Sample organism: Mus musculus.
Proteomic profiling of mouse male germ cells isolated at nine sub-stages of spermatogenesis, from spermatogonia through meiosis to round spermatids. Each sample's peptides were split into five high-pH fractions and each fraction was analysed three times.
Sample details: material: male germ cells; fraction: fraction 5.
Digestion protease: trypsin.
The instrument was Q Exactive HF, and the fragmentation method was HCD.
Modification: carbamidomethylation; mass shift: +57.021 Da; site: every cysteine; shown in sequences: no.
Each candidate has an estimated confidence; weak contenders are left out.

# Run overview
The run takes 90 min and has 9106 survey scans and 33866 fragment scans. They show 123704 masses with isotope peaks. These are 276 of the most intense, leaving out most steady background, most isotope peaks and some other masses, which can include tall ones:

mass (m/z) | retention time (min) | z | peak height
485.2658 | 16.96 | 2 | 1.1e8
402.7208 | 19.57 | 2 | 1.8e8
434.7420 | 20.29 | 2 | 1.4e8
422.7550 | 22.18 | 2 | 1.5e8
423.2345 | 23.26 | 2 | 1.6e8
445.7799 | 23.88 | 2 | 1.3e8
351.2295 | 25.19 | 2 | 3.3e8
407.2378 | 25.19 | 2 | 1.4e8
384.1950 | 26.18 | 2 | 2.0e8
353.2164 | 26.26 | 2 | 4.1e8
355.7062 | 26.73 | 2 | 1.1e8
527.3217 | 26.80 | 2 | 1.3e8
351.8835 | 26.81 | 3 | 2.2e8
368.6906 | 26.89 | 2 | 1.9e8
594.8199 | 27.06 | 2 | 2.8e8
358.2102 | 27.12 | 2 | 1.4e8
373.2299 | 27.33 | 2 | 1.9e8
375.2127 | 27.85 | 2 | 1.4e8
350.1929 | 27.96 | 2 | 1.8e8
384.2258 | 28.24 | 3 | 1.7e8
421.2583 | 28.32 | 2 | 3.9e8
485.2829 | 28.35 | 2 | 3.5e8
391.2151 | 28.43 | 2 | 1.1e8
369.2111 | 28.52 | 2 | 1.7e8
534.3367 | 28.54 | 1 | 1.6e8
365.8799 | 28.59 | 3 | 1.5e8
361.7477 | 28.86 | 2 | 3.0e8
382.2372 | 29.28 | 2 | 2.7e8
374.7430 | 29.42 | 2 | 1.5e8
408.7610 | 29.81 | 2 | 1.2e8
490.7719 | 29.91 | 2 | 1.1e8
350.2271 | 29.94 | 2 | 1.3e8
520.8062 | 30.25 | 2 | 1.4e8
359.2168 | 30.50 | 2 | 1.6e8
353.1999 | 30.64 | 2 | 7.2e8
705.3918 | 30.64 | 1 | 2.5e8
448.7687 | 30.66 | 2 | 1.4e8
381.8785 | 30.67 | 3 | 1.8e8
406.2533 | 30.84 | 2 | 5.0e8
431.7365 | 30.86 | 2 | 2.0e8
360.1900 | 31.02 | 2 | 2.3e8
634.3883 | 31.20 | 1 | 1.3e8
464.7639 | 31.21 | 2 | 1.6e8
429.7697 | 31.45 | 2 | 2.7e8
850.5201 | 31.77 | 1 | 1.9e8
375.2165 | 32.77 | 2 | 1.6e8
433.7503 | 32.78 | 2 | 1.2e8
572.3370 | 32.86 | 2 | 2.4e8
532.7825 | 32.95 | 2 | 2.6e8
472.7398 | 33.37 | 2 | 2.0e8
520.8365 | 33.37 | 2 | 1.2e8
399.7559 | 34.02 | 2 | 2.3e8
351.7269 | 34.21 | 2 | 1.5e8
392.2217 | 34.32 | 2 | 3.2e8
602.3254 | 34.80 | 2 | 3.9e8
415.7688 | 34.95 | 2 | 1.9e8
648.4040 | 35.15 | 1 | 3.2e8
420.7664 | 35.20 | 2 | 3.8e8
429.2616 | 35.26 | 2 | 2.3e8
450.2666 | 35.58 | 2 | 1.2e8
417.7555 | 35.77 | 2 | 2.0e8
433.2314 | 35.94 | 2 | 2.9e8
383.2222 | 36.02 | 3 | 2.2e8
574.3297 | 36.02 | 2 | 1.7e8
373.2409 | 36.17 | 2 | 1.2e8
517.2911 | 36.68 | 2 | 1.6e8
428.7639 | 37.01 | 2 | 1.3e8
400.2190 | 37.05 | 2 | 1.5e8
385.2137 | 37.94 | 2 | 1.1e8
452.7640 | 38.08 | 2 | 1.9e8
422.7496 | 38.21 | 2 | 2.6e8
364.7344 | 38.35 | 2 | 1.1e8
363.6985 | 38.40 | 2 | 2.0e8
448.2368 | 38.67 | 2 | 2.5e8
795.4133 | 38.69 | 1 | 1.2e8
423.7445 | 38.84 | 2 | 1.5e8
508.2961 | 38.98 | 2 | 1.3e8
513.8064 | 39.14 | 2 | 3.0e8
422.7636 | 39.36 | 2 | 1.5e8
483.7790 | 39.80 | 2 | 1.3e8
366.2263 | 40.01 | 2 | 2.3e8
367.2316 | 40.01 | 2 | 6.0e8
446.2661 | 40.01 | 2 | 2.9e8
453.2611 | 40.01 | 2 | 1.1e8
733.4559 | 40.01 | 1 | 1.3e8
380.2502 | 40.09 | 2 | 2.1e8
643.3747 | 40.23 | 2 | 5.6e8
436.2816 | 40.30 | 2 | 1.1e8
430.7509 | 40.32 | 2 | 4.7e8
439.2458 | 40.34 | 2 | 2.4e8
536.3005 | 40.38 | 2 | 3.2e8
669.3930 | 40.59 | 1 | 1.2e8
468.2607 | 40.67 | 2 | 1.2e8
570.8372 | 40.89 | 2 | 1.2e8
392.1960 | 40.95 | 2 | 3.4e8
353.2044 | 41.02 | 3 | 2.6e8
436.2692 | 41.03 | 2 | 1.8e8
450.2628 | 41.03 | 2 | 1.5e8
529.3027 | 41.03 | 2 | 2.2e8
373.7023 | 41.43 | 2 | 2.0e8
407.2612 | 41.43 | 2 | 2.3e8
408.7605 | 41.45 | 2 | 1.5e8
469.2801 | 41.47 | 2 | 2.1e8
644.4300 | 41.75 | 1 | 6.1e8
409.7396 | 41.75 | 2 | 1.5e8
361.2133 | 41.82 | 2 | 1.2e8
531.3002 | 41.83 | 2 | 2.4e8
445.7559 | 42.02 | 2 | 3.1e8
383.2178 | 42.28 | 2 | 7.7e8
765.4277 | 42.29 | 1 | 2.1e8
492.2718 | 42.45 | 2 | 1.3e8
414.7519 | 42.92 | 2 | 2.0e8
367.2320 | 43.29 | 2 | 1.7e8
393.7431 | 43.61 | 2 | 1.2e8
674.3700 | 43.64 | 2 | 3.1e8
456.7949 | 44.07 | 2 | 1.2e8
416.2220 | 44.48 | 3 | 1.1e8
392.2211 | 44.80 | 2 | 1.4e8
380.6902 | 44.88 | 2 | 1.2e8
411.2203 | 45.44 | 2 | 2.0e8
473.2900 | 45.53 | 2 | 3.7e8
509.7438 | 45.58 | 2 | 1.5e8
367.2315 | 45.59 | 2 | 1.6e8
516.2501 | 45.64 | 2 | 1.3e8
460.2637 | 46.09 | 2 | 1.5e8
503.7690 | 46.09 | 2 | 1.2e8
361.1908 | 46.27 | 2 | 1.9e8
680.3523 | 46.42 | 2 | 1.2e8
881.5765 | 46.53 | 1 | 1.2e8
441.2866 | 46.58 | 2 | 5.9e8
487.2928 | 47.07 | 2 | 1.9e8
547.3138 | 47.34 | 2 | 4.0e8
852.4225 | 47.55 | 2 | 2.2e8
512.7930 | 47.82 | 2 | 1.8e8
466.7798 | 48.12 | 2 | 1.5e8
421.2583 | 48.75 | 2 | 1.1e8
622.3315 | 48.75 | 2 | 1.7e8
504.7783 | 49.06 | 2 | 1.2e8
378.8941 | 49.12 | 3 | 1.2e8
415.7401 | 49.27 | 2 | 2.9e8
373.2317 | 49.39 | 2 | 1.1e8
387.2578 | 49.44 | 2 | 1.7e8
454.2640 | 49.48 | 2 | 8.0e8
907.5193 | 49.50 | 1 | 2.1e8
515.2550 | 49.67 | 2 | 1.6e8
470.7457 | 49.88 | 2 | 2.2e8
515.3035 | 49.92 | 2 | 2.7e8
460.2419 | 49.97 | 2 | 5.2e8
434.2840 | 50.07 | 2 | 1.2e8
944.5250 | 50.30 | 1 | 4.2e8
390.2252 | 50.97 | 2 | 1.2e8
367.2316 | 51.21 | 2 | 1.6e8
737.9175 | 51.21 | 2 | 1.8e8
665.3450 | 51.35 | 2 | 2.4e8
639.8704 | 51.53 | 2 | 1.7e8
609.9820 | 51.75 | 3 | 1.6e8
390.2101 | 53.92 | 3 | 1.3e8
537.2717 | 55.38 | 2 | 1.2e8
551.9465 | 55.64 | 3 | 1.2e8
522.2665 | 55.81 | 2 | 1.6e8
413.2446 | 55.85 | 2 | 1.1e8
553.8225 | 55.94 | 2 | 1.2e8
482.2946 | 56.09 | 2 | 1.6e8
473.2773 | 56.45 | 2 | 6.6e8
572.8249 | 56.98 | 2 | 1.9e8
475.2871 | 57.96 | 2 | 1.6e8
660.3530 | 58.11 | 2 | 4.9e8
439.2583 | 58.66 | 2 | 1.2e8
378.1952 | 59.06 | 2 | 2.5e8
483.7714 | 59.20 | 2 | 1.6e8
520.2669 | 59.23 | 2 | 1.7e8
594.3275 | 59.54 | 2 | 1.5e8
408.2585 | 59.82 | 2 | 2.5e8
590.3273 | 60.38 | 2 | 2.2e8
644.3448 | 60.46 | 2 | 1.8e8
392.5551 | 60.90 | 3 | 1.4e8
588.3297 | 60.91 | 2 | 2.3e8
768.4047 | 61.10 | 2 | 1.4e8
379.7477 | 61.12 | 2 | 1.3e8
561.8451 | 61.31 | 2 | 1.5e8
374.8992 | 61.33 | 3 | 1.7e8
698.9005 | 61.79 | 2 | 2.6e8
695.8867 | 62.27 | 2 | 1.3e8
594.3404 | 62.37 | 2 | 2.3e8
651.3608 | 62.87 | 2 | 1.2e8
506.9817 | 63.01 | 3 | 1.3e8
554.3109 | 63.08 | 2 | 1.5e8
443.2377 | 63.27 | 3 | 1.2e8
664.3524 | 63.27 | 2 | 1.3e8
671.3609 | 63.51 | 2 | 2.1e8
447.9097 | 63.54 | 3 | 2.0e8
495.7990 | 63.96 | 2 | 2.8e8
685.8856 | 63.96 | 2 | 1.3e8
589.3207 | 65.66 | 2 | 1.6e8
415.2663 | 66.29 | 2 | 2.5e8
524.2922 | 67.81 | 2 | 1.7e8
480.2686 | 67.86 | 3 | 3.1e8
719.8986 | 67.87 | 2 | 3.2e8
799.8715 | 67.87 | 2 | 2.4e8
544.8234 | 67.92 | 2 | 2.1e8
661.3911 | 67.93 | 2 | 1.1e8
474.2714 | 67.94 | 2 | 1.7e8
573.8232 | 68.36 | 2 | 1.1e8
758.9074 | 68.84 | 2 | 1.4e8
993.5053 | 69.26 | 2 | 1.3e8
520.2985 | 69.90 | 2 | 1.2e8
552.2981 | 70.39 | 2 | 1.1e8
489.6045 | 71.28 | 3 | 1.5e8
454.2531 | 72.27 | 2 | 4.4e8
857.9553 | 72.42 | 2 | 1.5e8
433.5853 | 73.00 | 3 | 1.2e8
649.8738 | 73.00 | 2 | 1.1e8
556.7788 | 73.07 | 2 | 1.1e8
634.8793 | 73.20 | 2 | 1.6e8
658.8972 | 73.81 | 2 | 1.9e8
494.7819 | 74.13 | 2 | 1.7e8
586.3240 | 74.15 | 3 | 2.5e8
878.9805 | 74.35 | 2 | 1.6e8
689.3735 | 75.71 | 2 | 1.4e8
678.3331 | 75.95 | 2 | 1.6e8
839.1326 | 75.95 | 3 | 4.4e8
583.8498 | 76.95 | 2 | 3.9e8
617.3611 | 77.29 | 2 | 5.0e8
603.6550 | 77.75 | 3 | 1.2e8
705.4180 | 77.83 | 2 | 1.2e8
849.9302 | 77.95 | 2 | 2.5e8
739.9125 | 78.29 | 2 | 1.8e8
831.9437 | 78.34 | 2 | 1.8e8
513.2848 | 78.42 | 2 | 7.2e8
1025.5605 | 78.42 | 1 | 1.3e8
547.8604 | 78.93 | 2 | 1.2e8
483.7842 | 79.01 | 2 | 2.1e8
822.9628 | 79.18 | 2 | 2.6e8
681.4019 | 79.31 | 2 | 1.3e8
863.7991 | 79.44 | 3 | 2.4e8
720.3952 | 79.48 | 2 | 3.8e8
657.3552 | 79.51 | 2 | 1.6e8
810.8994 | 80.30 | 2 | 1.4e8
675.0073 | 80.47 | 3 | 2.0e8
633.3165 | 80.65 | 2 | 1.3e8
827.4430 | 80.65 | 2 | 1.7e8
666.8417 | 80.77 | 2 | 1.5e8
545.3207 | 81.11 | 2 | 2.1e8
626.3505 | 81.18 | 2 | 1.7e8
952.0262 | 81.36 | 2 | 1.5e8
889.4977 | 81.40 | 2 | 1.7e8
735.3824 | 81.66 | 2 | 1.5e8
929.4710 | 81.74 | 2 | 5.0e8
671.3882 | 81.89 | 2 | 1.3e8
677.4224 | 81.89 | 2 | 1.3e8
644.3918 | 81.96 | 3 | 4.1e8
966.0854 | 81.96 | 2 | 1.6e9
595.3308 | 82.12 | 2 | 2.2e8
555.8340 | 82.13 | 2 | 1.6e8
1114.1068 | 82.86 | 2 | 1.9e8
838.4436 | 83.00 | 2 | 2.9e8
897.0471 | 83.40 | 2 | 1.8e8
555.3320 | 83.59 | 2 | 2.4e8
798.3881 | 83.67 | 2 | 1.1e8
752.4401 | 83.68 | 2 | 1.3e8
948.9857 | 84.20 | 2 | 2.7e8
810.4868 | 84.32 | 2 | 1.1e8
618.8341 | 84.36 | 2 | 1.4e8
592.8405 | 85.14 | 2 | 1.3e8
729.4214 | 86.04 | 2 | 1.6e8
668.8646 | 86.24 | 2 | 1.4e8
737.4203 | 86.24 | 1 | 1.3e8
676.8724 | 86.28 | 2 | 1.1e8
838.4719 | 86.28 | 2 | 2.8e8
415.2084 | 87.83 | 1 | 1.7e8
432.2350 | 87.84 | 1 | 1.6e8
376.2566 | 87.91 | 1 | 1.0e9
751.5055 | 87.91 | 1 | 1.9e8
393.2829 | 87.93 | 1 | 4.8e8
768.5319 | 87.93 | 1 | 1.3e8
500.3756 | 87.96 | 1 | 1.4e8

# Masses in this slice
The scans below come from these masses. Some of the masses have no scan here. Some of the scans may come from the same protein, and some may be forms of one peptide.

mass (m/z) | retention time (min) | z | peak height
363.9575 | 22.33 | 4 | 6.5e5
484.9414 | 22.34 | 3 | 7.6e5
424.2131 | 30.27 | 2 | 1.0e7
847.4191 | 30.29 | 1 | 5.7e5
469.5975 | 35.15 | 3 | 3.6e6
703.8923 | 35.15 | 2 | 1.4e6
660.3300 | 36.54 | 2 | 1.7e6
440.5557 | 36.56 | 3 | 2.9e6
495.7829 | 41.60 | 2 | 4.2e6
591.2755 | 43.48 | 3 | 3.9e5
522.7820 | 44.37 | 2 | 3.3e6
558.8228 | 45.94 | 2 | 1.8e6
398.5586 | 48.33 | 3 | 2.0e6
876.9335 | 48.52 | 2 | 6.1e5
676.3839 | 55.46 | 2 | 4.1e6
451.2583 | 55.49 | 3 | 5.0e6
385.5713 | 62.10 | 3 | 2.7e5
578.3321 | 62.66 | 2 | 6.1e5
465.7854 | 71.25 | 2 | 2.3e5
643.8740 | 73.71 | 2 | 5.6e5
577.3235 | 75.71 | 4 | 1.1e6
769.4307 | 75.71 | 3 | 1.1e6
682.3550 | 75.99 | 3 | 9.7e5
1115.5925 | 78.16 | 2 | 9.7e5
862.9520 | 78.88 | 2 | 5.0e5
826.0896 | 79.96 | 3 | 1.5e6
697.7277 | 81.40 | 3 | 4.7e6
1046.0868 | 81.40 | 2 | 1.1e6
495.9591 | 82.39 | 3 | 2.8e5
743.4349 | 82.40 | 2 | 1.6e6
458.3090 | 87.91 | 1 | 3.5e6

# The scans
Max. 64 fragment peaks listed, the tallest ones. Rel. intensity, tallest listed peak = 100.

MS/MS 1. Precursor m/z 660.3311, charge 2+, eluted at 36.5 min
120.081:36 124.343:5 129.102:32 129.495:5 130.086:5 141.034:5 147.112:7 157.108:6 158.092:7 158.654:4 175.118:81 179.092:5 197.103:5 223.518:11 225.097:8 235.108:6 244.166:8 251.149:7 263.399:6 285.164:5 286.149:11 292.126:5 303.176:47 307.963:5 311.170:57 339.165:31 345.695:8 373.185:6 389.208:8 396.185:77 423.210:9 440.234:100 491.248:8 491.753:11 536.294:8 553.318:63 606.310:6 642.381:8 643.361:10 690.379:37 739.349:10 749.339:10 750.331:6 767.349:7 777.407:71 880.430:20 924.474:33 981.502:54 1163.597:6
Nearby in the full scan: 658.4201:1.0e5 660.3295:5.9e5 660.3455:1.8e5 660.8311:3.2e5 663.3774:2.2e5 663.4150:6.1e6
Fragment annotation: y1 +R at 175.118, y2 +Q at 303.176, y3 +H at 440.234, y4 +L at 553.318, y5 +H at 690.379, y5++ at 345.695, y6 +S at 777.407, y6++ at 389.208, y7 +F at 924.474, y8 +G at 981.502, y8++ at 491.248, b3 +(-17.03)-QNI at 339.165, b4 +G at 396.185, b7 +FSH at 767.349, b8 +L at 880.430, y1-H2O at 157.108, y1-NH3 at 158.092, y2-H2O at 285.164, y2-NH3 at 286.149, y3-NH3 at 423.210, y4-NH3 at 536.294, b7-H2O at 749.339, a3 at 311.170, a7 at 739.349, internal SH-CO at 197.103, internal SH at 225.097, internal FS at 235.108, internal HL at 251.149, internal GFS at 292.126, imm. F at 120.081
Sequence: (-17.03)-QNIGFSHLHQR, probability 99%

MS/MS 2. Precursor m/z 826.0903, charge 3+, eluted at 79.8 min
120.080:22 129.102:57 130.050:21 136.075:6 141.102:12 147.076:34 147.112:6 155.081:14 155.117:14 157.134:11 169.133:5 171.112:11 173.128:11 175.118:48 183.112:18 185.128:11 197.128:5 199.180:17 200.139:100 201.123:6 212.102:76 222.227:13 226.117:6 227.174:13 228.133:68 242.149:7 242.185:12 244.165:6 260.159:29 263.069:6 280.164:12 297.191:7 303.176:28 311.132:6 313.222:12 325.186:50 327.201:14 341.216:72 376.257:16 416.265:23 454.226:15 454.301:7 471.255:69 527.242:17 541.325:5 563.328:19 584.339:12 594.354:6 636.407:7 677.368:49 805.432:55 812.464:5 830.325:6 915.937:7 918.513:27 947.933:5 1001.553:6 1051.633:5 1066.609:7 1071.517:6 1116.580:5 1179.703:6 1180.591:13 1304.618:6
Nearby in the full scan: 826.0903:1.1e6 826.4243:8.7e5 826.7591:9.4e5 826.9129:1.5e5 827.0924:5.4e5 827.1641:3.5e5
Fragment annotation: y1 +R at 175.118, y2 +Q at 303.176, y3 +L at 416.265, y4 +F at 563.328, y5 +N at 677.368, y6 +Q at 805.432, y7 +L at 918.513, y9 +DM(+15.99) at 1180.591, y17++ at 947.933, b2 +NL at 228.133, b3 +I at 341.216, b4 +L at 454.301, y8-CH4SO at 1001.553, y9-CH4SO at 1116.580, y17-CH4SO++ at 915.937, a2 at 200.139, a3 at 313.222, internal PG at 155.081, internal SL-CO at 173.128, internal SL-H2O at 183.112, internal LI-CO at 199.180, internal SL at 201.123, internal PGG at 212.102, internal LI at 227.174, internal LQ at 242.149, internal LK at 242.185, internal DM(+15.99) at 263.069, internal PGGSLD at 527.242, imm. F at 120.080
Sequence: NLILKPGGSLDGMDM(+15.99)LQNFLQR, probability 90% or NLILKPGGSLDGM(+15.99)DMLQNFLQR, probability 10%

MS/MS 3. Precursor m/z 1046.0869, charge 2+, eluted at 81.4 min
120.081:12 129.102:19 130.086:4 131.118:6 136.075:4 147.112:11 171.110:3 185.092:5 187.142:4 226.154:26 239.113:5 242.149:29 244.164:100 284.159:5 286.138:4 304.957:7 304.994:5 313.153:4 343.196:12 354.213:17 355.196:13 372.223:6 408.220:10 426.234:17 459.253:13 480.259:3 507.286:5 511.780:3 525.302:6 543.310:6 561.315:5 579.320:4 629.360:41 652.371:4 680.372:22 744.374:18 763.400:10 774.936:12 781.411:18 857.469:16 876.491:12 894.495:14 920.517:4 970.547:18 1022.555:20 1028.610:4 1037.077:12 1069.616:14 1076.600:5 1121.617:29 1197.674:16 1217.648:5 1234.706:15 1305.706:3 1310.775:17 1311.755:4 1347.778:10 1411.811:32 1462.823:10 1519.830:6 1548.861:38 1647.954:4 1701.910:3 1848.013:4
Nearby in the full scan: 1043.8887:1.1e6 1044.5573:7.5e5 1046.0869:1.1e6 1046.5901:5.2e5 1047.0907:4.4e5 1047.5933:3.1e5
Fragment annotation: y1 +K at 147.112, y2 +P at 244.164, y3 +Q at 372.223, y4 +S at 459.253, y6 +GL at 629.360, y7 +D at 744.374, y8 +I at 857.469, y9 +I at 970.547, y10 +V at 1069.616, y11 +Q at 1197.674, y12 +L at 1310.775, y13 +T at 1411.811, y14 +H at 1548.861, y14++ at 774.936, y15 +V at 1647.954, b2 +LQ at 242.149, b3 +T at 343.196, b5 +TV at 543.310, b6 +H at 680.372, b7 +T at 781.411, b8 +L at 894.495, b9 +Q at 1022.555, b9++ at 511.780, b10 +V at 1121.617, b10++ at 561.315, b11 +I at 1234.706, b12 +I at 1347.778, b13 +D at 1462.823, b14 +G at 1519.830, b17 +LSQ at 1848.013, y1-H2O at 129.102, y1-NH3 at 130.086, y2-H2O at 226.154, y3-H2O at 354.213, y3-NH3 at 355.196, b4-H2O at 426.234, b5-H2O at 525.302, b7-H2O at 763.400, b8-H2O at 876.491, a6 at 652.371, precursor-H2O++ at 1037.077, internal GL at 171.110, internal HT at 239.113, internal IDG at 286.138
Sequence: LQTTVHTLQVIIDGLSQPK, probability 99%

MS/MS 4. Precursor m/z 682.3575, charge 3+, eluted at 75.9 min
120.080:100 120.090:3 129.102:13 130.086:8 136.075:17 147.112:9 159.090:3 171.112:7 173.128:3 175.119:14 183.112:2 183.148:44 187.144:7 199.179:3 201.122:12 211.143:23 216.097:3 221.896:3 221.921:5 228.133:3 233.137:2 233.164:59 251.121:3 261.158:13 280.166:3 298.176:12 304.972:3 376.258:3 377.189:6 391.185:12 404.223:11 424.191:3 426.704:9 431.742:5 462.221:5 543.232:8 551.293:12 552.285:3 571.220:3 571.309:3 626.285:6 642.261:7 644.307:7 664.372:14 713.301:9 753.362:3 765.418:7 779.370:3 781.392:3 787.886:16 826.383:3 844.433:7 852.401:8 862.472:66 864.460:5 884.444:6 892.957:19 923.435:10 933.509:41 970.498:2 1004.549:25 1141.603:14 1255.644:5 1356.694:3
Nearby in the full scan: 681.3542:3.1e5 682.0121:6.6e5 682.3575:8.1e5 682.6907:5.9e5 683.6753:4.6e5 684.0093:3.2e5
Fragment annotation: y1 +R at 175.119, y4 +GTA at 404.223, y5 +F at 551.293, y6 +L at 664.372, y7 +T at 765.418, y8 +P at 862.472, y8++ at 431.742, y9 +A at 933.509, y10 +A at 1004.549, y11 +H at 1141.603, y11++ at 571.309, y12 +N at 1255.644, y13 +T at 1356.694, y15++ +SM at 787.886, y16++ +L at 844.433, y17++ +P at 892.957, b2 +FL at 261.158, y15-NH3++ at 779.370, y17-NH3++ at 884.444, a2 at 233.164, internal LS-CO at 173.128, internal LS-H2O at 183.112, internal LP-CO at 183.148, internal LS at 201.122, internal LP at 211.143, internal TN at 216.097, internal PLS-H2O at 280.166, internal PLS at 298.176, internal HAAP at 377.189, internal TNHA at 424.191, internal PLSMTN at 644.307, imm. F at 120.080
Sequence: FLPLSMTNHAAPTLFGTAR, probability 99%

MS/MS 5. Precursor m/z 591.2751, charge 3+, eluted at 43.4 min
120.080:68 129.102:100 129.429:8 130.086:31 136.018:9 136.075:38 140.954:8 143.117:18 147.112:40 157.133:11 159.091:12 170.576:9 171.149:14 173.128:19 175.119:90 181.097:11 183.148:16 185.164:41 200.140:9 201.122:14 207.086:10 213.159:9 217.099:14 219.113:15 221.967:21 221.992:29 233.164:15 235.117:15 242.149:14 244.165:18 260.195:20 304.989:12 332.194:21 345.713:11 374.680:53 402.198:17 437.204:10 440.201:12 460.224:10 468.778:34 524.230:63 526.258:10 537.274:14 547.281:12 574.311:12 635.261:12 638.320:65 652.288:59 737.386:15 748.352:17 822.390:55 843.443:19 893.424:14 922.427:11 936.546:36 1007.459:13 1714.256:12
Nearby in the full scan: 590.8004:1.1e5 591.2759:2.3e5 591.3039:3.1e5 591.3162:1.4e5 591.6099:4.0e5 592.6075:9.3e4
Fragment annotation: y1 +R at 175.119, y3 +MM at 437.204, y4 +S at 524.230, y5 +Q at 652.288, y7 +GL at 822.390, y8 +A at 893.424, b2 +VL at 213.159, b7 at 748.352, b7++ at 374.680, b8++ +M at 440.201, b10 +AG at 1007.459, y5-NH3 at 635.261, a2 at 185.164, internal AGL at 242.149, internal LQSM at 460.224
Sequence: VLHHM(+15.99)GGMAGLQSMMR, probability 98%

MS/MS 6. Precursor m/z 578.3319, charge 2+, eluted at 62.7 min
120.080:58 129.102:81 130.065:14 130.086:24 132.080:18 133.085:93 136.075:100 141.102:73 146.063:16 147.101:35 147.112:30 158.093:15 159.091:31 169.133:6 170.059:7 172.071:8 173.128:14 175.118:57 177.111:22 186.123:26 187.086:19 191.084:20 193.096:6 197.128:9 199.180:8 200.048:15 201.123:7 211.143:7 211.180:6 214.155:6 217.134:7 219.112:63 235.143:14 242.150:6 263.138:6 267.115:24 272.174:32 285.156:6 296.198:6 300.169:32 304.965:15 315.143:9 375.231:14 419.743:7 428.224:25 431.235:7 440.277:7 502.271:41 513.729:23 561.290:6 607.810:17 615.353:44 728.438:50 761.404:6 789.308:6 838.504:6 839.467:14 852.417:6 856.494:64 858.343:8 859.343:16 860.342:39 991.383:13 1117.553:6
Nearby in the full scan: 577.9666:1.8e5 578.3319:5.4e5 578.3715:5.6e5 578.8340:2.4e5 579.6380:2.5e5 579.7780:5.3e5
Fragment annotation: y1 +R at 175.118, y3 +QQ at 431.235, y4 +A at 502.271, y5 +I at 615.353, y6 +L at 728.438, y7 +Q at 856.494, b2 +LW at 300.169, b3 +Q at 428.224, y1-NH3 at 158.093, y7-NH3 at 839.467, a2 at 272.174, imm. W at 159.091
Sequence: LWQLIAQQR, probability 99%

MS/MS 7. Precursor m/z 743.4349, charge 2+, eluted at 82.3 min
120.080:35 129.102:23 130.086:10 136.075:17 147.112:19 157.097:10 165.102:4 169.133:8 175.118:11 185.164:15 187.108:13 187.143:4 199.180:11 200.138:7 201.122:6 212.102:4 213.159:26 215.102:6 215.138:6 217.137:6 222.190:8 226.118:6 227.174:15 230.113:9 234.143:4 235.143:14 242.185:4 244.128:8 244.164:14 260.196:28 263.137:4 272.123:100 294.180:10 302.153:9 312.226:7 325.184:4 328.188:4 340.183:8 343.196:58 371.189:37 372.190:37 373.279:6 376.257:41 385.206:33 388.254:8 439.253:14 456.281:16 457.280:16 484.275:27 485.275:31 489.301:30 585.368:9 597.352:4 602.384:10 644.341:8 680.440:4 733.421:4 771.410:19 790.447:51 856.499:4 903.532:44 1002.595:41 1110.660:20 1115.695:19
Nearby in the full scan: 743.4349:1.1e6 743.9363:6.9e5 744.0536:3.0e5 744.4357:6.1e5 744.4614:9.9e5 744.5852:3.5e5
Fragment annotation: y1 +K at 147.112, y2 +L at 260.196, y3 +Q at 388.254, y4 +T at 489.301, y5 +I at 602.384, y6 +M at 733.421, y7 +G at 790.447, y8 +L at 903.532, y9 +V at 1002.595, b2 +VG at 157.097, b3 +D at 272.123, b4 +V at 371.189, b5 +I at 484.275, y1-NH3 at 130.086, y2-H2O at 242.185, a2 at 129.102, a3 at 244.128, a4 at 343.196, a5 at 456.281, internal VI-CO at 185.164, internal DV-CO at 187.108, internal IT-CO at 187.143, internal TQ-H2O at 212.102, internal VI at 213.159, internal DV at 215.102, internal IT at 215.138, internal TQ at 230.113, internal LGM at 302.153, internal VIV at 312.226, internal GDVI at 385.206
Sequence: VGDVIVLGMITQLK, probability 99%

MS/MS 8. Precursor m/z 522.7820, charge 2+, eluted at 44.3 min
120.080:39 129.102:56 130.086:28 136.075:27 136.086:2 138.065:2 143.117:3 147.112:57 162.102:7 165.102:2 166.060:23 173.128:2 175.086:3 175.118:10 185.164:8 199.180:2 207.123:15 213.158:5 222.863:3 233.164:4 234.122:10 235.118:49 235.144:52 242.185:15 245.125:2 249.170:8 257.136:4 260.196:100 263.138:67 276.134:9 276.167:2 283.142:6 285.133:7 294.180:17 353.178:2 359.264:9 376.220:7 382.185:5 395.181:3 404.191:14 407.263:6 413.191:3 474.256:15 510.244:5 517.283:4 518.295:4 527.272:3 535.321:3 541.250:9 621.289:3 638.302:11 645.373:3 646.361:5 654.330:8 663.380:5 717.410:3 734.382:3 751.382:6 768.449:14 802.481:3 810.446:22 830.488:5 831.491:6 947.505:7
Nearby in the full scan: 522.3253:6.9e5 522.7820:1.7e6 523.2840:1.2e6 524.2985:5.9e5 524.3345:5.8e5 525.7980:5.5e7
Fragment annotation: y1 +K at 147.112, y2 +F at 294.180, y3 +L at 407.263, y4 +Q at 535.321, y5 +Q at 663.380, y6 +F at 810.446, y7 +H at 947.505, y7++ at 474.256, b2 +PH at 235.118, b3 +F at 382.185, b4 +Q at 510.244, b5 +Q at 638.302, b6 +L at 751.382, y1-H2O at 129.102, y1-NH3 at 130.086, y2-H2O at 276.167, y4-NH3 at 518.295, a2 at 207.123, internal FQQ at 404.191, internal HFQ at 413.191, internal HFQQ at 541.250, imm. F at 120.080
Sequence: PHFQQLFK, probability 99%

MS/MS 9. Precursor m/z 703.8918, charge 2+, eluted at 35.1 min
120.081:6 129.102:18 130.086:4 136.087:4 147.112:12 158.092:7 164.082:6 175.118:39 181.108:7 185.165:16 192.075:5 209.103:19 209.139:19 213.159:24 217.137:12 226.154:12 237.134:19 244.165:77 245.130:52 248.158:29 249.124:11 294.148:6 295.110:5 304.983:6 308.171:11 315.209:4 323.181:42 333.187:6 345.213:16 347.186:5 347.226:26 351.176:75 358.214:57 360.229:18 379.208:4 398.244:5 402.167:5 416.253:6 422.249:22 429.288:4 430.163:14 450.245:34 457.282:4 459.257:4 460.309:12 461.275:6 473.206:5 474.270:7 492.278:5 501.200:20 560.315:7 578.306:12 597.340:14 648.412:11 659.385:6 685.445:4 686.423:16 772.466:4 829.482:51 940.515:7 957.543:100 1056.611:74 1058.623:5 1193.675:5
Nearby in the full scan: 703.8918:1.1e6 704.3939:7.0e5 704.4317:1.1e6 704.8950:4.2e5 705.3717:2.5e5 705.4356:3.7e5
Fragment annotation: y1 +R at 175.118, y3 +AS at 333.187, y5 +QV at 560.315, y6 +V at 659.385, y7 +L at 772.466, y8 +G at 829.482, y9 +Q at 957.543, y10 +V at 1056.611, y11 +H at 1193.675, y11++ at 597.340, b4 at 351.176, b5 +V at 450.245, b6 +Q at 578.306, y1-NH3 at 158.092, y9-NH3 at 940.515, a4 at 323.181, a5 at 422.249, internal AHV at 308.171, internal AAHV at 379.208
Sequence: AAAHVQGLVQVASR, probability 99%

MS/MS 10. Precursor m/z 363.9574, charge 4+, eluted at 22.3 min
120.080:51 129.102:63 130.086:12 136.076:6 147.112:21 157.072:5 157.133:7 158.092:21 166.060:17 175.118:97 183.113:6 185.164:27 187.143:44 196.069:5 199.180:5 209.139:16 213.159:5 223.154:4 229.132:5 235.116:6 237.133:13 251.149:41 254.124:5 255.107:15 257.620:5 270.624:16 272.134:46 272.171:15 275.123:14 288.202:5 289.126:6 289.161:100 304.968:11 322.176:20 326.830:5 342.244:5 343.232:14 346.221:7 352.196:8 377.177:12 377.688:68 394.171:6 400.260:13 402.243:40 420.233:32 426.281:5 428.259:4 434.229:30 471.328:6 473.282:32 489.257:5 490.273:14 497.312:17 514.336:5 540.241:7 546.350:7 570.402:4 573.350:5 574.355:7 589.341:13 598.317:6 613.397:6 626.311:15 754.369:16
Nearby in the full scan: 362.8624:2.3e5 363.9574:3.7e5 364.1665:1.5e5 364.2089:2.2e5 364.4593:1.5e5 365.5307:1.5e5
Fragment annotation: y1 +R at 175.118, y2 +N at 289.161, y3 +I at 402.243, y4 +A at 473.282, b3 +TIH at 352.196, b4 +H at 489.257, b5 +H at 626.311, b6 +Q at 754.369, b6++ at 377.688, b7++ +I at 434.229, y1-NH3 at 158.092, y2-NH3 at 272.134, a2 at 187.143, a5 at 598.317, internal IH-CO at 223.154, internal IH at 251.149, internal HH at 275.123, internal HHHQ at 540.241
Sequence: TIHHHQILAINR, probability 99%

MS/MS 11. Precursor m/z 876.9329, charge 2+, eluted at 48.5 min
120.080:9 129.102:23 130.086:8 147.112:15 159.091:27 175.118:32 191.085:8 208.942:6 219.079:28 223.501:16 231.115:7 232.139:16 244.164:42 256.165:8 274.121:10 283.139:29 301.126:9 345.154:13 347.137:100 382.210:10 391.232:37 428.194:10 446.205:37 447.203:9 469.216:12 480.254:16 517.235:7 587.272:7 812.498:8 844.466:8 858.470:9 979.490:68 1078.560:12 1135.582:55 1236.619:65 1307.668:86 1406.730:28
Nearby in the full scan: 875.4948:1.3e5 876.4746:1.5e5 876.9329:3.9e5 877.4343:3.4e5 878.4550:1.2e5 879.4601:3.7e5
Fragment annotation: y1 +R at 175.118, y2 +G at 232.139, y4 +TF at 480.254, y9 at 979.490, y10 +V at 1078.560, y11 +G at 1135.582, y12 +T at 1236.619, y13 +A at 1307.668, y14 +V at 1406.730, b2 +M(+15.99)A at 219.079, b3 +Q at 347.137, b4 +V at 446.205, b3-CH4SO at 283.139, b4-CH4SO at 382.210, b4-H2O at 428.194, a2 at 191.085, imm. F at 120.080
Sequence: M(+15.99)AQVATGVGSNQITFGR, probability 99%

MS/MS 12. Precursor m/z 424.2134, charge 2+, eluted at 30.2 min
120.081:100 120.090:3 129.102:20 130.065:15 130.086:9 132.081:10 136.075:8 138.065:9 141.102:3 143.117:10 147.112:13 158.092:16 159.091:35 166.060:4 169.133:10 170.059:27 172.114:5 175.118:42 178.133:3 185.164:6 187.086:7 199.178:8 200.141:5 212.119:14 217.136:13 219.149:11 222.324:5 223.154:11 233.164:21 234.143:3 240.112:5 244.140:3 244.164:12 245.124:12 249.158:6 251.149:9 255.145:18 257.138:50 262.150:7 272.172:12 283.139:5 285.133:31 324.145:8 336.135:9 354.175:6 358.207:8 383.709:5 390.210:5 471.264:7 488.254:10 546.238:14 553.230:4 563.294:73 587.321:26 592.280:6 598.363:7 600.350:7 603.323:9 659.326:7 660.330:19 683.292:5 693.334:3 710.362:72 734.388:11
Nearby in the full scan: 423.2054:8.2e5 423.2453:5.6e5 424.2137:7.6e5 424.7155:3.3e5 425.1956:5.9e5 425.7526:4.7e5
Fragment annotation: y1 +R at 175.118, y2 +S at 262.150, y5 +GML at 563.294, y6 +F at 710.362, b2 +HF at 285.133, y1-NH3 at 158.092, y2-H2O at 244.140, y2-NH3 at 245.124, y3-NH3 at 358.207, y6-NH3 at 693.334, b3-H2O at 324.145, a2 at 257.138, internal FGM at 336.135, imm. F at 120.081
Sequence: HFGMLSR, probability 98%

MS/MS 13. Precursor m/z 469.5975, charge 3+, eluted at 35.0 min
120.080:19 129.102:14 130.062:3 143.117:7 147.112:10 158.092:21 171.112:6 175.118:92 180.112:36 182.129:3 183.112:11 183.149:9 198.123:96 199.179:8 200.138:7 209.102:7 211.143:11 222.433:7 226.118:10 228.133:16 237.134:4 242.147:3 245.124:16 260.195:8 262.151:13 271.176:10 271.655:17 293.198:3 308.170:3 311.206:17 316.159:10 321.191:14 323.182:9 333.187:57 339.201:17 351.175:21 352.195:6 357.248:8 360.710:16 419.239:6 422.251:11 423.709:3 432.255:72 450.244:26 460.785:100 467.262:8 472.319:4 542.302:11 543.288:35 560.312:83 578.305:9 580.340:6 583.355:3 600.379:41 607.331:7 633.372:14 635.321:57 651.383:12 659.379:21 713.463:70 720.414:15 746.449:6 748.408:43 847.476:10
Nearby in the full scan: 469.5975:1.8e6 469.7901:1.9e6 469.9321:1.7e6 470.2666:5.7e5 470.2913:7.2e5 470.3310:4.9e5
Same neutral mass as scan 9, at another charge and at about the same time. Recurring here: that scan's b4, b5, b6, y1, y3, y5 and y6.
Fragment annotation: y1 +R at 175.118, y2 +S at 262.151, y3 +A at 333.187, y4 +V at 432.255, y5 +Q at 560.312, y6 +V at 659.379, b4 at 351.175, b5 +V at 450.244, b6 +Q at 578.305, b7 +G at 635.321, b8 +L at 748.408, b9 +V at 847.476, y1-NH3 at 158.092, y2-NH3 at 245.124, y3-NH3 at 316.159, y5-H2O at 542.302, y5-NH3 at 543.288, y5-H2O++ at 271.655, y6-H2O++ at 321.191, a4 at 323.182, a5 at 422.251, a7 at 607.331, a8 at 720.414, internal GL-CO at 143.117, internal GL at 171.112, internal VQ-CO at 200.138, internal AH at 209.102, internal VQ at 228.133, internal HV at 237.134, internal AHV at 308.170
Sequence: AAAHVQGLVQVASR, probability 99%

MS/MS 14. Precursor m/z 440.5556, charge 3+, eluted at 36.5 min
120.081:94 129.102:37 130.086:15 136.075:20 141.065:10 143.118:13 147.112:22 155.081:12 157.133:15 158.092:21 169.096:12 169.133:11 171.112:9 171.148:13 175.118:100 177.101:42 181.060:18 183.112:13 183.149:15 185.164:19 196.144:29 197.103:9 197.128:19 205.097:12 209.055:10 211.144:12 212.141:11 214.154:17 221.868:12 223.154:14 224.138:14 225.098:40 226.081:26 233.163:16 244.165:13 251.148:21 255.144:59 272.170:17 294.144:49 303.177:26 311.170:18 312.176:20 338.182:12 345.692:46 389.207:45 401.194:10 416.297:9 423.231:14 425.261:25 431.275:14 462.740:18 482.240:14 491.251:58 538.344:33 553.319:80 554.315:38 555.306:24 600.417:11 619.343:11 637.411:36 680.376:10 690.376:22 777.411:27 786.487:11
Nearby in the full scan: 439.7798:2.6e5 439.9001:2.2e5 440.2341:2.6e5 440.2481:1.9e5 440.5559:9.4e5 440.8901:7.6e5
Same neutral mass as scan 1, at another charge and at about the same time. The peaks in common include scan 1's y1, y2, y4, y5, y5++, y6, y6++ and y8++.
Fragment annotation: y1 +R at 175.118, y2 +Q at 303.177, y4 +LH at 553.319, y5 +H at 690.376, y5++ at 345.692, y6 +S at 777.411, y6++ at 389.207, y7++ +F at 462.740, y8++ +G at 491.251, b2 +(-17.03)-QN at 226.081, y1-NH3 at 158.092, b2-NH3 at 209.055, a3 at 311.170, internal SHL at 338.182, imm. F at 120.081
Sequence: (-17.03)-QNIGFSHLHQR, probability 99%

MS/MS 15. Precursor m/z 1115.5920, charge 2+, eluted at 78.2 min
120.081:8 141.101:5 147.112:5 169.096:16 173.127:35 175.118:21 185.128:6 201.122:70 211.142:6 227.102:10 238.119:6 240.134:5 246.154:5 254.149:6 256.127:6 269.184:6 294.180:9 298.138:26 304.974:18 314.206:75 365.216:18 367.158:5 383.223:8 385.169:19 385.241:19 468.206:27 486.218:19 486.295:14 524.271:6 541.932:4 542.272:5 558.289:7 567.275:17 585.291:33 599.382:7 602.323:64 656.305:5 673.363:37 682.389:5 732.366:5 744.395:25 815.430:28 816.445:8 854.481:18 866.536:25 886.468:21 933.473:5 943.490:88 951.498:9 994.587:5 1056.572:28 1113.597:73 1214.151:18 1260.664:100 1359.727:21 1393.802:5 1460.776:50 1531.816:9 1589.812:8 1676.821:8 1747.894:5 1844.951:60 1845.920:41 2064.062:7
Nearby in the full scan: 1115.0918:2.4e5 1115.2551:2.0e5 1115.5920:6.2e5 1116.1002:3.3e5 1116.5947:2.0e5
Fragment annotation: y1 +R at 175.118, y2 +A at 246.154, y6 at 602.323, y7 +A at 673.363, y8 +A at 744.395, y9 +A at 815.430, y10 +A at 886.468, y11 +G at 943.490, y12 +L at 1056.572, y13 +G at 1113.597, y14 +F at 1260.664, y15 +V at 1359.727, y16 +T at 1460.776, y17 +E at 1589.812, y19 +AS at 1747.894, y20 +P at 1844.951, b2 +SL at 201.122, b3 +L at 314.206, b4 +A at 385.241, y6-NH3 at 585.291, a2 at 173.127, internal AP-CO at 141.101, internal AP at 169.096, internal LA at 185.128, internal PAS-H2O at 238.119, internal APA at 240.134, internal PAS at 256.127, internal PASE at 385.169, internal PASET at 486.218, imm. F at 120.081
Sequence: SLLAPASETVFGLGAAAAPTSAAR at M+1, probability 99%

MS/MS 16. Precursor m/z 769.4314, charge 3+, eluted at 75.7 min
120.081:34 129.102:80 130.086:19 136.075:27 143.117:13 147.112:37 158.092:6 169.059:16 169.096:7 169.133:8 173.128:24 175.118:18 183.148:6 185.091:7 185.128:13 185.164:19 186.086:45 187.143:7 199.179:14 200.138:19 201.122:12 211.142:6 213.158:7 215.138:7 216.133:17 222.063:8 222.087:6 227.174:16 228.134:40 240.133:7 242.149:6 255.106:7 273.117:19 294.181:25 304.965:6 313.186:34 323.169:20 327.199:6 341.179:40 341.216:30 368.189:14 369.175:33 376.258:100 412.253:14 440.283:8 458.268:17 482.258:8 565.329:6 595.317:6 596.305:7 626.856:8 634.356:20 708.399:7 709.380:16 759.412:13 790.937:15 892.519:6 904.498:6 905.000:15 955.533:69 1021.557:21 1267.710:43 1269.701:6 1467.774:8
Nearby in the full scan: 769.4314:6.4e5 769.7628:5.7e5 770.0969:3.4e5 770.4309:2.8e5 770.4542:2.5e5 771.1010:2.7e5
Fragment annotation: y1 +K at 147.112, y2 +F at 294.181, y5 +ASI at 565.329, y7 +GH at 759.412, y9 +PV at 955.533, y12 +PSK at 1267.710, y12++ at 634.356, y14 +AE at 1467.774, y15++ +L at 790.937, y17++ +NL at 904.498, b2 +QG at 186.086, b3 +S at 273.117, y1-H2O at 129.102, y1-NH3 at 130.086, b2-NH3 at 169.059, b3-H2O at 255.106, b4-H2O at 368.189, b4-NH3 at 369.175, b5-NH3 at 482.258, b6-H2O at 595.317, b6-NH3 at 596.305, b7-H2O at 708.399, b7-NH3 at 709.380, b9-H2O at 892.519, b10-H2O at 1021.557, a2 at 158.092, internal SL-CO at 173.128, internal PS at 185.091, internal LA at 185.128, internal LL-CO at 199.179, internal LN-CO at 200.138, internal SL at 201.122, internal SK at 216.133, internal LL at 227.174, internal LN at 228.134, internal PSK at 313.186, internal LLN at 341.216, internal NLLA at 412.253, imm. F at 120.081
Sequence: QGSLLNLLAEPSKPVGHASIFK, probability 99%

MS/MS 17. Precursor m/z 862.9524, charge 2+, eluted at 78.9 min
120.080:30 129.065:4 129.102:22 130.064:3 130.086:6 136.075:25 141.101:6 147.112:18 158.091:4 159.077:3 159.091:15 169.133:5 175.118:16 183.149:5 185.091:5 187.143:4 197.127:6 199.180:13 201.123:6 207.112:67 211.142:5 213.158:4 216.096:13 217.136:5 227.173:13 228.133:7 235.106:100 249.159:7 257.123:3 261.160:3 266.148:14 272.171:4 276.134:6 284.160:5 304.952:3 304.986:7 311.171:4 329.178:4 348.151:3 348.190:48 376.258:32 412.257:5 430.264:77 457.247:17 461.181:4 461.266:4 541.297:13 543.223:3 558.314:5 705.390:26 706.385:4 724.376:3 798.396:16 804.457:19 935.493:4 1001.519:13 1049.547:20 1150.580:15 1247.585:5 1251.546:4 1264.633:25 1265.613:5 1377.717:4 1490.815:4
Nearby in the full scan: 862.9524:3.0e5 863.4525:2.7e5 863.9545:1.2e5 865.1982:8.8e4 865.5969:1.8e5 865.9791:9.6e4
Fragment annotation: y1 +K at 147.112, y4 +PSV at 430.264, y5 +Q at 558.314, y6 +F at 705.390, y7 +V at 804.457, y8 +M at 935.493, y9 +N at 1049.547, y10 +T at 1150.580, y11 +N at 1264.633, y12 +L at 1377.717, y13 +L at 1490.815, b2 +SF at 235.106, b3 +L at 348.190, b4 +L at 461.266, y1-H2O at 129.102, y1-NH3 at 130.086, y4-H2O at 412.257, y5-NH3 at 541.297, y11-NH3 at 1247.585, a2 at 207.112, internal PS at 185.091, internal LL-CO at 199.180, internal NT at 216.096, internal LL at 227.173, internal LN at 228.133, internal FL at 261.160, internal PSV-H2O at 266.148, internal FQ at 276.134, internal PSV at 284.160, internal LNT-H2O at 311.171, internal LNT at 329.178, internal NTNM at 461.181, imm. F at 120.080
Sequence: SFLLNTNMVFQPSVK, probability 99%

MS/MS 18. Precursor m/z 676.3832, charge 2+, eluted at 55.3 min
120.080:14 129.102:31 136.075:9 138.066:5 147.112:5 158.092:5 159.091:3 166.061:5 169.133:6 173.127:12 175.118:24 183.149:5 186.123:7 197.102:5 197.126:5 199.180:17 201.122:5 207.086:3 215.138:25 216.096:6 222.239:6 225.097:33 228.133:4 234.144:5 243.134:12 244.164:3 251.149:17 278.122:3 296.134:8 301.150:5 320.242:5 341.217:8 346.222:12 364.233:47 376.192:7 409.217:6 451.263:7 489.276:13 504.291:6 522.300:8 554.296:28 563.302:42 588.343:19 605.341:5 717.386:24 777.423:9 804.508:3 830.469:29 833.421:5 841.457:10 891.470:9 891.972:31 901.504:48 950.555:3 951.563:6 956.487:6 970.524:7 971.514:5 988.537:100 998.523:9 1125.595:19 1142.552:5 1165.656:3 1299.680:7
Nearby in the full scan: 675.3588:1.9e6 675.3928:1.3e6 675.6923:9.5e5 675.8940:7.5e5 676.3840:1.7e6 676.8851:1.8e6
Fragment annotation: y1 +R at 175.118, y3 +SN at 376.192, y4 +L at 489.276, y5 +V at 588.343, y6 +E at 717.386, y7 +L at 830.469, y8 +A at 901.504, y9 +S at 988.537, y10 +H at 1125.595, y10++ at 563.302, b3 +LLH at 364.233, b4 +S at 451.263, b5 +A at 522.300, y1-NH3 at 158.092, y9-H2O at 970.524, y9-NH3 at 971.514, y10-H2O++ at 554.296, b3-H2O at 346.222, b5-H2O at 504.291, a2 at 199.180, internal LS-CO at 173.127, internal HS-CO at 197.102, internal LS at 201.122, internal HS-H2O at 207.086, internal LE-CO at 215.138, internal HS at 225.097, internal LE at 243.134, internal LH at 251.149, internal HSA-H2O at 278.122, internal HSA at 296.134, internal LHSA at 409.217
Sequence: LLHSALEVLSNR, probability 99%

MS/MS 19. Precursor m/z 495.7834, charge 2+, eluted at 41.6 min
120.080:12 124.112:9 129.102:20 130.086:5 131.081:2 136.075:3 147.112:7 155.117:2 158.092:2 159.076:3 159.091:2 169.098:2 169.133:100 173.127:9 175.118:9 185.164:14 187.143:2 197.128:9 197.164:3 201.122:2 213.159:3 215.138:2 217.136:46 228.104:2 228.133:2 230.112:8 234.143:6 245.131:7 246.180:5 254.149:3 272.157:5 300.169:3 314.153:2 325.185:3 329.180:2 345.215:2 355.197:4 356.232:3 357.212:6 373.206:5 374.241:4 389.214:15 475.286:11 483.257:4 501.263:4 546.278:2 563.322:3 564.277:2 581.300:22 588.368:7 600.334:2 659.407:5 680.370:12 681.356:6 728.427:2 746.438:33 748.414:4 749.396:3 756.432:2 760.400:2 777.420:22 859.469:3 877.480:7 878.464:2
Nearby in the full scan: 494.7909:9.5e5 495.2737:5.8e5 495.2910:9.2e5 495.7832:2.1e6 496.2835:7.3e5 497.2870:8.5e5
Fragment annotation: y1 +K at 147.112, y2 +V at 246.180, y3 +Q at 374.241, y4 +T at 475.286, y5 +L at 588.368, y6 +A at 659.407, y7 +S at 746.438, y8 +M at 877.480, b2 +LM at 245.131, y1-H2O at 129.102, y1-NH3 at 130.086, y3-NH3 at 357.212, y7-H2O at 728.427, y8-H2O at 859.469, b3-H2O at 314.153, a2 at 217.136, internal SAL-H2O at 254.149, internal SAL at 272.157, internal TQV at 329.180, internal SALT at 373.206
Sequence: LMSALTQVK, probability 99%

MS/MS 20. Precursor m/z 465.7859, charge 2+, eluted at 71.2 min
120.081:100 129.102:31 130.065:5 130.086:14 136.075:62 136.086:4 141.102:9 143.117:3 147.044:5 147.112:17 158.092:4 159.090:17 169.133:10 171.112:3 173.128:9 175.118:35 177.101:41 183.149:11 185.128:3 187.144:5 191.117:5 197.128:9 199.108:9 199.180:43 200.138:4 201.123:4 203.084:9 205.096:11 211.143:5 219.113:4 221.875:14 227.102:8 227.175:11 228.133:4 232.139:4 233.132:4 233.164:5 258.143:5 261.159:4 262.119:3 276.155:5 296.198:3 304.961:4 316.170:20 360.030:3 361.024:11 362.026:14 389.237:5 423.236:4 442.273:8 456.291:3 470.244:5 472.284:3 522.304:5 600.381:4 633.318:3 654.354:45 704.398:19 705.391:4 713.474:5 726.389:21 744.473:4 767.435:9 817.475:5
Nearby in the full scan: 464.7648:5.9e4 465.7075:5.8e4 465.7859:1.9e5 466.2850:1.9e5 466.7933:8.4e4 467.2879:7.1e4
Fragment annotation: y1 +K at 147.112, y2 +E at 276.155, y3 +L at 389.237, y6 +MAL at 704.398, y7 +L at 817.475, b2 +LL at 227.175, y1-H2O at 129.102, y1-NH3 at 130.086, y2-H2O at 258.143, a2 at 199.180
Sequence: LLMALLEK, probability 98%

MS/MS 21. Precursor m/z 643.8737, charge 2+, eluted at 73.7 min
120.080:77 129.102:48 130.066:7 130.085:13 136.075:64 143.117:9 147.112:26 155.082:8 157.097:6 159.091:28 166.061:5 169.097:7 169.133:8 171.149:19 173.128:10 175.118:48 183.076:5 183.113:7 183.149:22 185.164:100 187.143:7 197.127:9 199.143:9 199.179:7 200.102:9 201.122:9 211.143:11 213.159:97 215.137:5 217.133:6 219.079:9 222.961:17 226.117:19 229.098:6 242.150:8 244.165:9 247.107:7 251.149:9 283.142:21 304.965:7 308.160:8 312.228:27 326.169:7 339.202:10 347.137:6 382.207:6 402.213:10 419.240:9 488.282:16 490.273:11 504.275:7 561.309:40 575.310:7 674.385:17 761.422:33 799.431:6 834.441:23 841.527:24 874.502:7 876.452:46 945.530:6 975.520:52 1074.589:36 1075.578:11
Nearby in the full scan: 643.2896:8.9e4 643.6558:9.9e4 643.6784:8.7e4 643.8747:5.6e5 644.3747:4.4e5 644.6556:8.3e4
Fragment annotation: y1 +R at 175.118, y3 +PF at 419.240, y4 +A at 490.273, y5 +A at 561.309, y7 +SI at 761.422, y8 +D at 876.452, y9 +V at 975.520, y10 +V at 1074.589, b2 +LV at 213.159, b3 +V at 312.228, y3-NH3 at 402.213, a2 at 185.164, internal AP at 169.097, internal VV-CO at 171.149, internal SI-CO at 173.128, internal SI-H2O at 183.113, internal VV at 199.143, internal SI at 201.122, imm. F at 120.080
Sequence: LVVVDSIAAPFR, probability 99%

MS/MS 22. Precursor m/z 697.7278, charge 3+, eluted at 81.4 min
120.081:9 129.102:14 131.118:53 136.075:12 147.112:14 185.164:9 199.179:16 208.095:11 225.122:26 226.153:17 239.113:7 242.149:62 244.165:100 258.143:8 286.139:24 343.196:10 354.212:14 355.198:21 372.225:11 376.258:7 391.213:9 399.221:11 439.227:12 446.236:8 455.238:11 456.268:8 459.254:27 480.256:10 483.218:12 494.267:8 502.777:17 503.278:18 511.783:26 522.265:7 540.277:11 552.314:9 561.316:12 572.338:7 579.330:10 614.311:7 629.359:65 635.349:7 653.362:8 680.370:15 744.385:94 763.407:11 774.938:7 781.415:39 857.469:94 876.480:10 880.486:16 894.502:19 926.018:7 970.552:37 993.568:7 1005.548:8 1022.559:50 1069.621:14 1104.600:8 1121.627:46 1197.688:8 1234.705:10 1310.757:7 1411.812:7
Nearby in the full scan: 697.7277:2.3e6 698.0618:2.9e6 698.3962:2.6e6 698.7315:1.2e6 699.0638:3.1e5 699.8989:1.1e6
The same neutral mass as scan 3, in a different charge state and at about the same time. Shared peaks include that scan's y7, y8, y9, y10, y11, y12, y13 and y14++.
Fragment annotation: y1 +K at 147.112, y2 +P at 244.165, y3 +Q at 372.225, y4 +S at 459.254, y5 +L at 572.338, y6 +G at 629.359, y7 +D at 744.385, y8 +I at 857.469, y9 +I at 970.552, y10 +V at 1069.621, y11 +Q at 1197.688, y12 +L at 1310.757, y13 +T at 1411.812, y14++ +H at 774.938, b2 +LQ at 242.149, b3 +T at 343.196, b6 +TVH at 680.370, b7 +T at 781.415, b7++ at 391.213, b8 +L at 894.502, b9 +Q at 1022.559, b9++ at 511.783, b10 +V at 1121.627, b10++ at 561.316, b11 +I at 1234.705, y1-H2O at 129.102, y2-H2O at 226.153, y3-H2O at 354.212, y3-NH3 at 355.198, b2-NH3 at 225.122, b7-H2O at 763.407, b9-H2O++ at 502.777, b10-NH3 at 1104.600, b10-H2O++ at 552.314, internal HT at 239.113, internal GLS at 258.143, internal IDG at 286.139, internal IIDG at 399.221, internal TTVH at 439.227, internal HTLQ at 480.256, b9-H2O++ isotope at 503.278
Sequence: LQTTVHTLQVIIDGLSQPK, probability 99%

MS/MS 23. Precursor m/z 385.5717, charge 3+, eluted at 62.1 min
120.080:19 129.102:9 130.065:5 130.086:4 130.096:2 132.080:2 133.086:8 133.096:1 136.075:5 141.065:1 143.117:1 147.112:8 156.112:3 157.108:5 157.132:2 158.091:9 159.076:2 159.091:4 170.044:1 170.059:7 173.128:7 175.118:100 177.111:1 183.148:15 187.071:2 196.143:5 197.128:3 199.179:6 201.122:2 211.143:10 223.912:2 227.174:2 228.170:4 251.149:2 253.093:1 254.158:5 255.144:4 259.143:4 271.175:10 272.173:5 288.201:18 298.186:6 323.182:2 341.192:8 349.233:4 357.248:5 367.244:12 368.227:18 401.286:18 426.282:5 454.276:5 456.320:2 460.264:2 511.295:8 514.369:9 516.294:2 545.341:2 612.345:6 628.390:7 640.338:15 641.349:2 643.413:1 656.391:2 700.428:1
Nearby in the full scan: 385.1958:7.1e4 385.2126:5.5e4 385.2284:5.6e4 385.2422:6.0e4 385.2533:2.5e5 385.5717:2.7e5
Fragment annotation: y1 +R at 175.118, y2 +L at 288.201, y3 +L at 401.286, y4 +L at 514.369, y5 +E at 643.413, y6 +G at 700.428, b2 +RP at 254.158, b3 +S at 341.192, b4 +L at 454.276, b5 +G at 511.295, b6 +E at 640.338, y1-H2O at 157.108, y1-NH3 at 158.091, y2-NH3 at 271.175, b3-H2O at 323.182, a4 at 426.282, a6 at 612.345, internal GE-CO at 159.076, internal SL-CO at 173.128, internal GE at 187.071, internal LL-CO at 199.179, internal SL at 201.122, internal LL at 227.174
Sequence: RPSLGELLLR at M+1, probability 99%

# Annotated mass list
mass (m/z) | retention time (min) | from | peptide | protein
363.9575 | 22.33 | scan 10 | TIHHHQILAINR | Srbd1
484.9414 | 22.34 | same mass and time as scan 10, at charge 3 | TIHHHQILAINR | Srbd1
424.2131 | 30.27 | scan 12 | HFGMLSR | Cdc37l1
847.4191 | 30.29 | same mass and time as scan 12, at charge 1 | HFGMLSR | Cdc37l1
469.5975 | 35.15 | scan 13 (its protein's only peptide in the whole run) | AAAHVQGLVQVASR | Acbd6 (rests on one peptide)
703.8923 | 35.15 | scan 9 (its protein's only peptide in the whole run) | AAAHVQGLVQVASR | Acbd6 (rests on one peptide)
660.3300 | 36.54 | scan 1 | (-17.03)-QNIGFSHLHQR | Fancd2
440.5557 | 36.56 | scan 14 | (-17.03)-QNIGFSHLHQR | Fancd2
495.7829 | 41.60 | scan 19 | LMSALTQVK | Rasal2
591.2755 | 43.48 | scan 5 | VLHHM(+15.99)GGMAGLQSMMR | Srp54
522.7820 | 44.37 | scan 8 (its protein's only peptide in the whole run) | PHFQQLFK | Limd2 (rests on one peptide)
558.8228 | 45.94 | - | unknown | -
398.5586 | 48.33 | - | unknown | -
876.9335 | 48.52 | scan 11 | M(+15.99)AQVATGVGSNQITFGR | Epn2
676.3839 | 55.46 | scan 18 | LLHSALEVLSNR | Fancd2
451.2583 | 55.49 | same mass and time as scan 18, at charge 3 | LLHSALEVLSNR | Fancd2
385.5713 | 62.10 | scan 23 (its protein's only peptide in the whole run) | RPSLGELLLR at M+1 | Fhip1b (rests on one peptide)
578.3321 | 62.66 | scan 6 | LWQLIAQQR | Xrcc3
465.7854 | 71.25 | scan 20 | LLMALLEK | Fancd2
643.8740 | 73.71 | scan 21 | LVVVDSIAAPFR | Xrcc3
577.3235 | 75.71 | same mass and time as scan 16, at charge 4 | QGSLLNLLAEPSKPVGHASIFK | Smarcal1
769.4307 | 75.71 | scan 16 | QGSLLNLLAEPSKPVGHASIFK | Smarcal1
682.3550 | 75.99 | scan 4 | FLPLSMTNHAAPTLFGTAR | Pole2
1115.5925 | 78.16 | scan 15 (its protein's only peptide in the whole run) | SLLAPASETVFGLGAAAAPTSAAR at M+1 | Eif2ak3 (rests on one peptide)
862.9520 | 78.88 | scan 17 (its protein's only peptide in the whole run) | SFLLNTNMVFQPSVK | Fhip1b (rests on one peptide)
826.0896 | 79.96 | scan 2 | NLILKPGGSLDGMDM(+15.99)LQNFLQR (site uncertain) | Nln
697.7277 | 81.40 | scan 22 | LQTTVHTLQVIIDGLSQPK | Srbd1
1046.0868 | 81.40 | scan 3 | LQTTVHTLQVIIDGLSQPK | Srbd1
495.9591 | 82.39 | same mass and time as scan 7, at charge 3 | VGDVIVLGMITQLK | Pole2
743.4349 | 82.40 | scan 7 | VGDVIVLGMITQLK | Pole2
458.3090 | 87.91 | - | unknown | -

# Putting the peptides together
- Scans 1, 14, 18 and 20: 3 peptides of Fanconi anemia group D2 protein homolog (Fancd2, Q80V62). These scans cover residues 995-1005, 1084-1095 and 1135-1142 of its 1450 residues.
- Scans 3, 10 and 22: 2 peptides of S1 RNA-binding domain-containing protein 1 (Srbd1, Q497V5). These scans cover residues 425-436 and 862-880 of its 982 residues.
- Scans 4 and 7: 2 peptides of DNA polymerase epsilon subunit 2 (Pole2, O54956). These scans cover residues 106-124 and 178-191 of its 527 residues.
- Scans 6 and 21: 2 peptides of DNA repair protein XRCC3 (Xrcc3, Q9CXE6). These scans cover residues 151-159 and 209-220 of its 349 residues.
- Scans 17 and 23: 2 peptides of FHF complex subunit HOOK-interacting protein 1B (Fhip1b, Q3U2I3). These scans cover residues 784-798 and 861-870 of its 975 residues.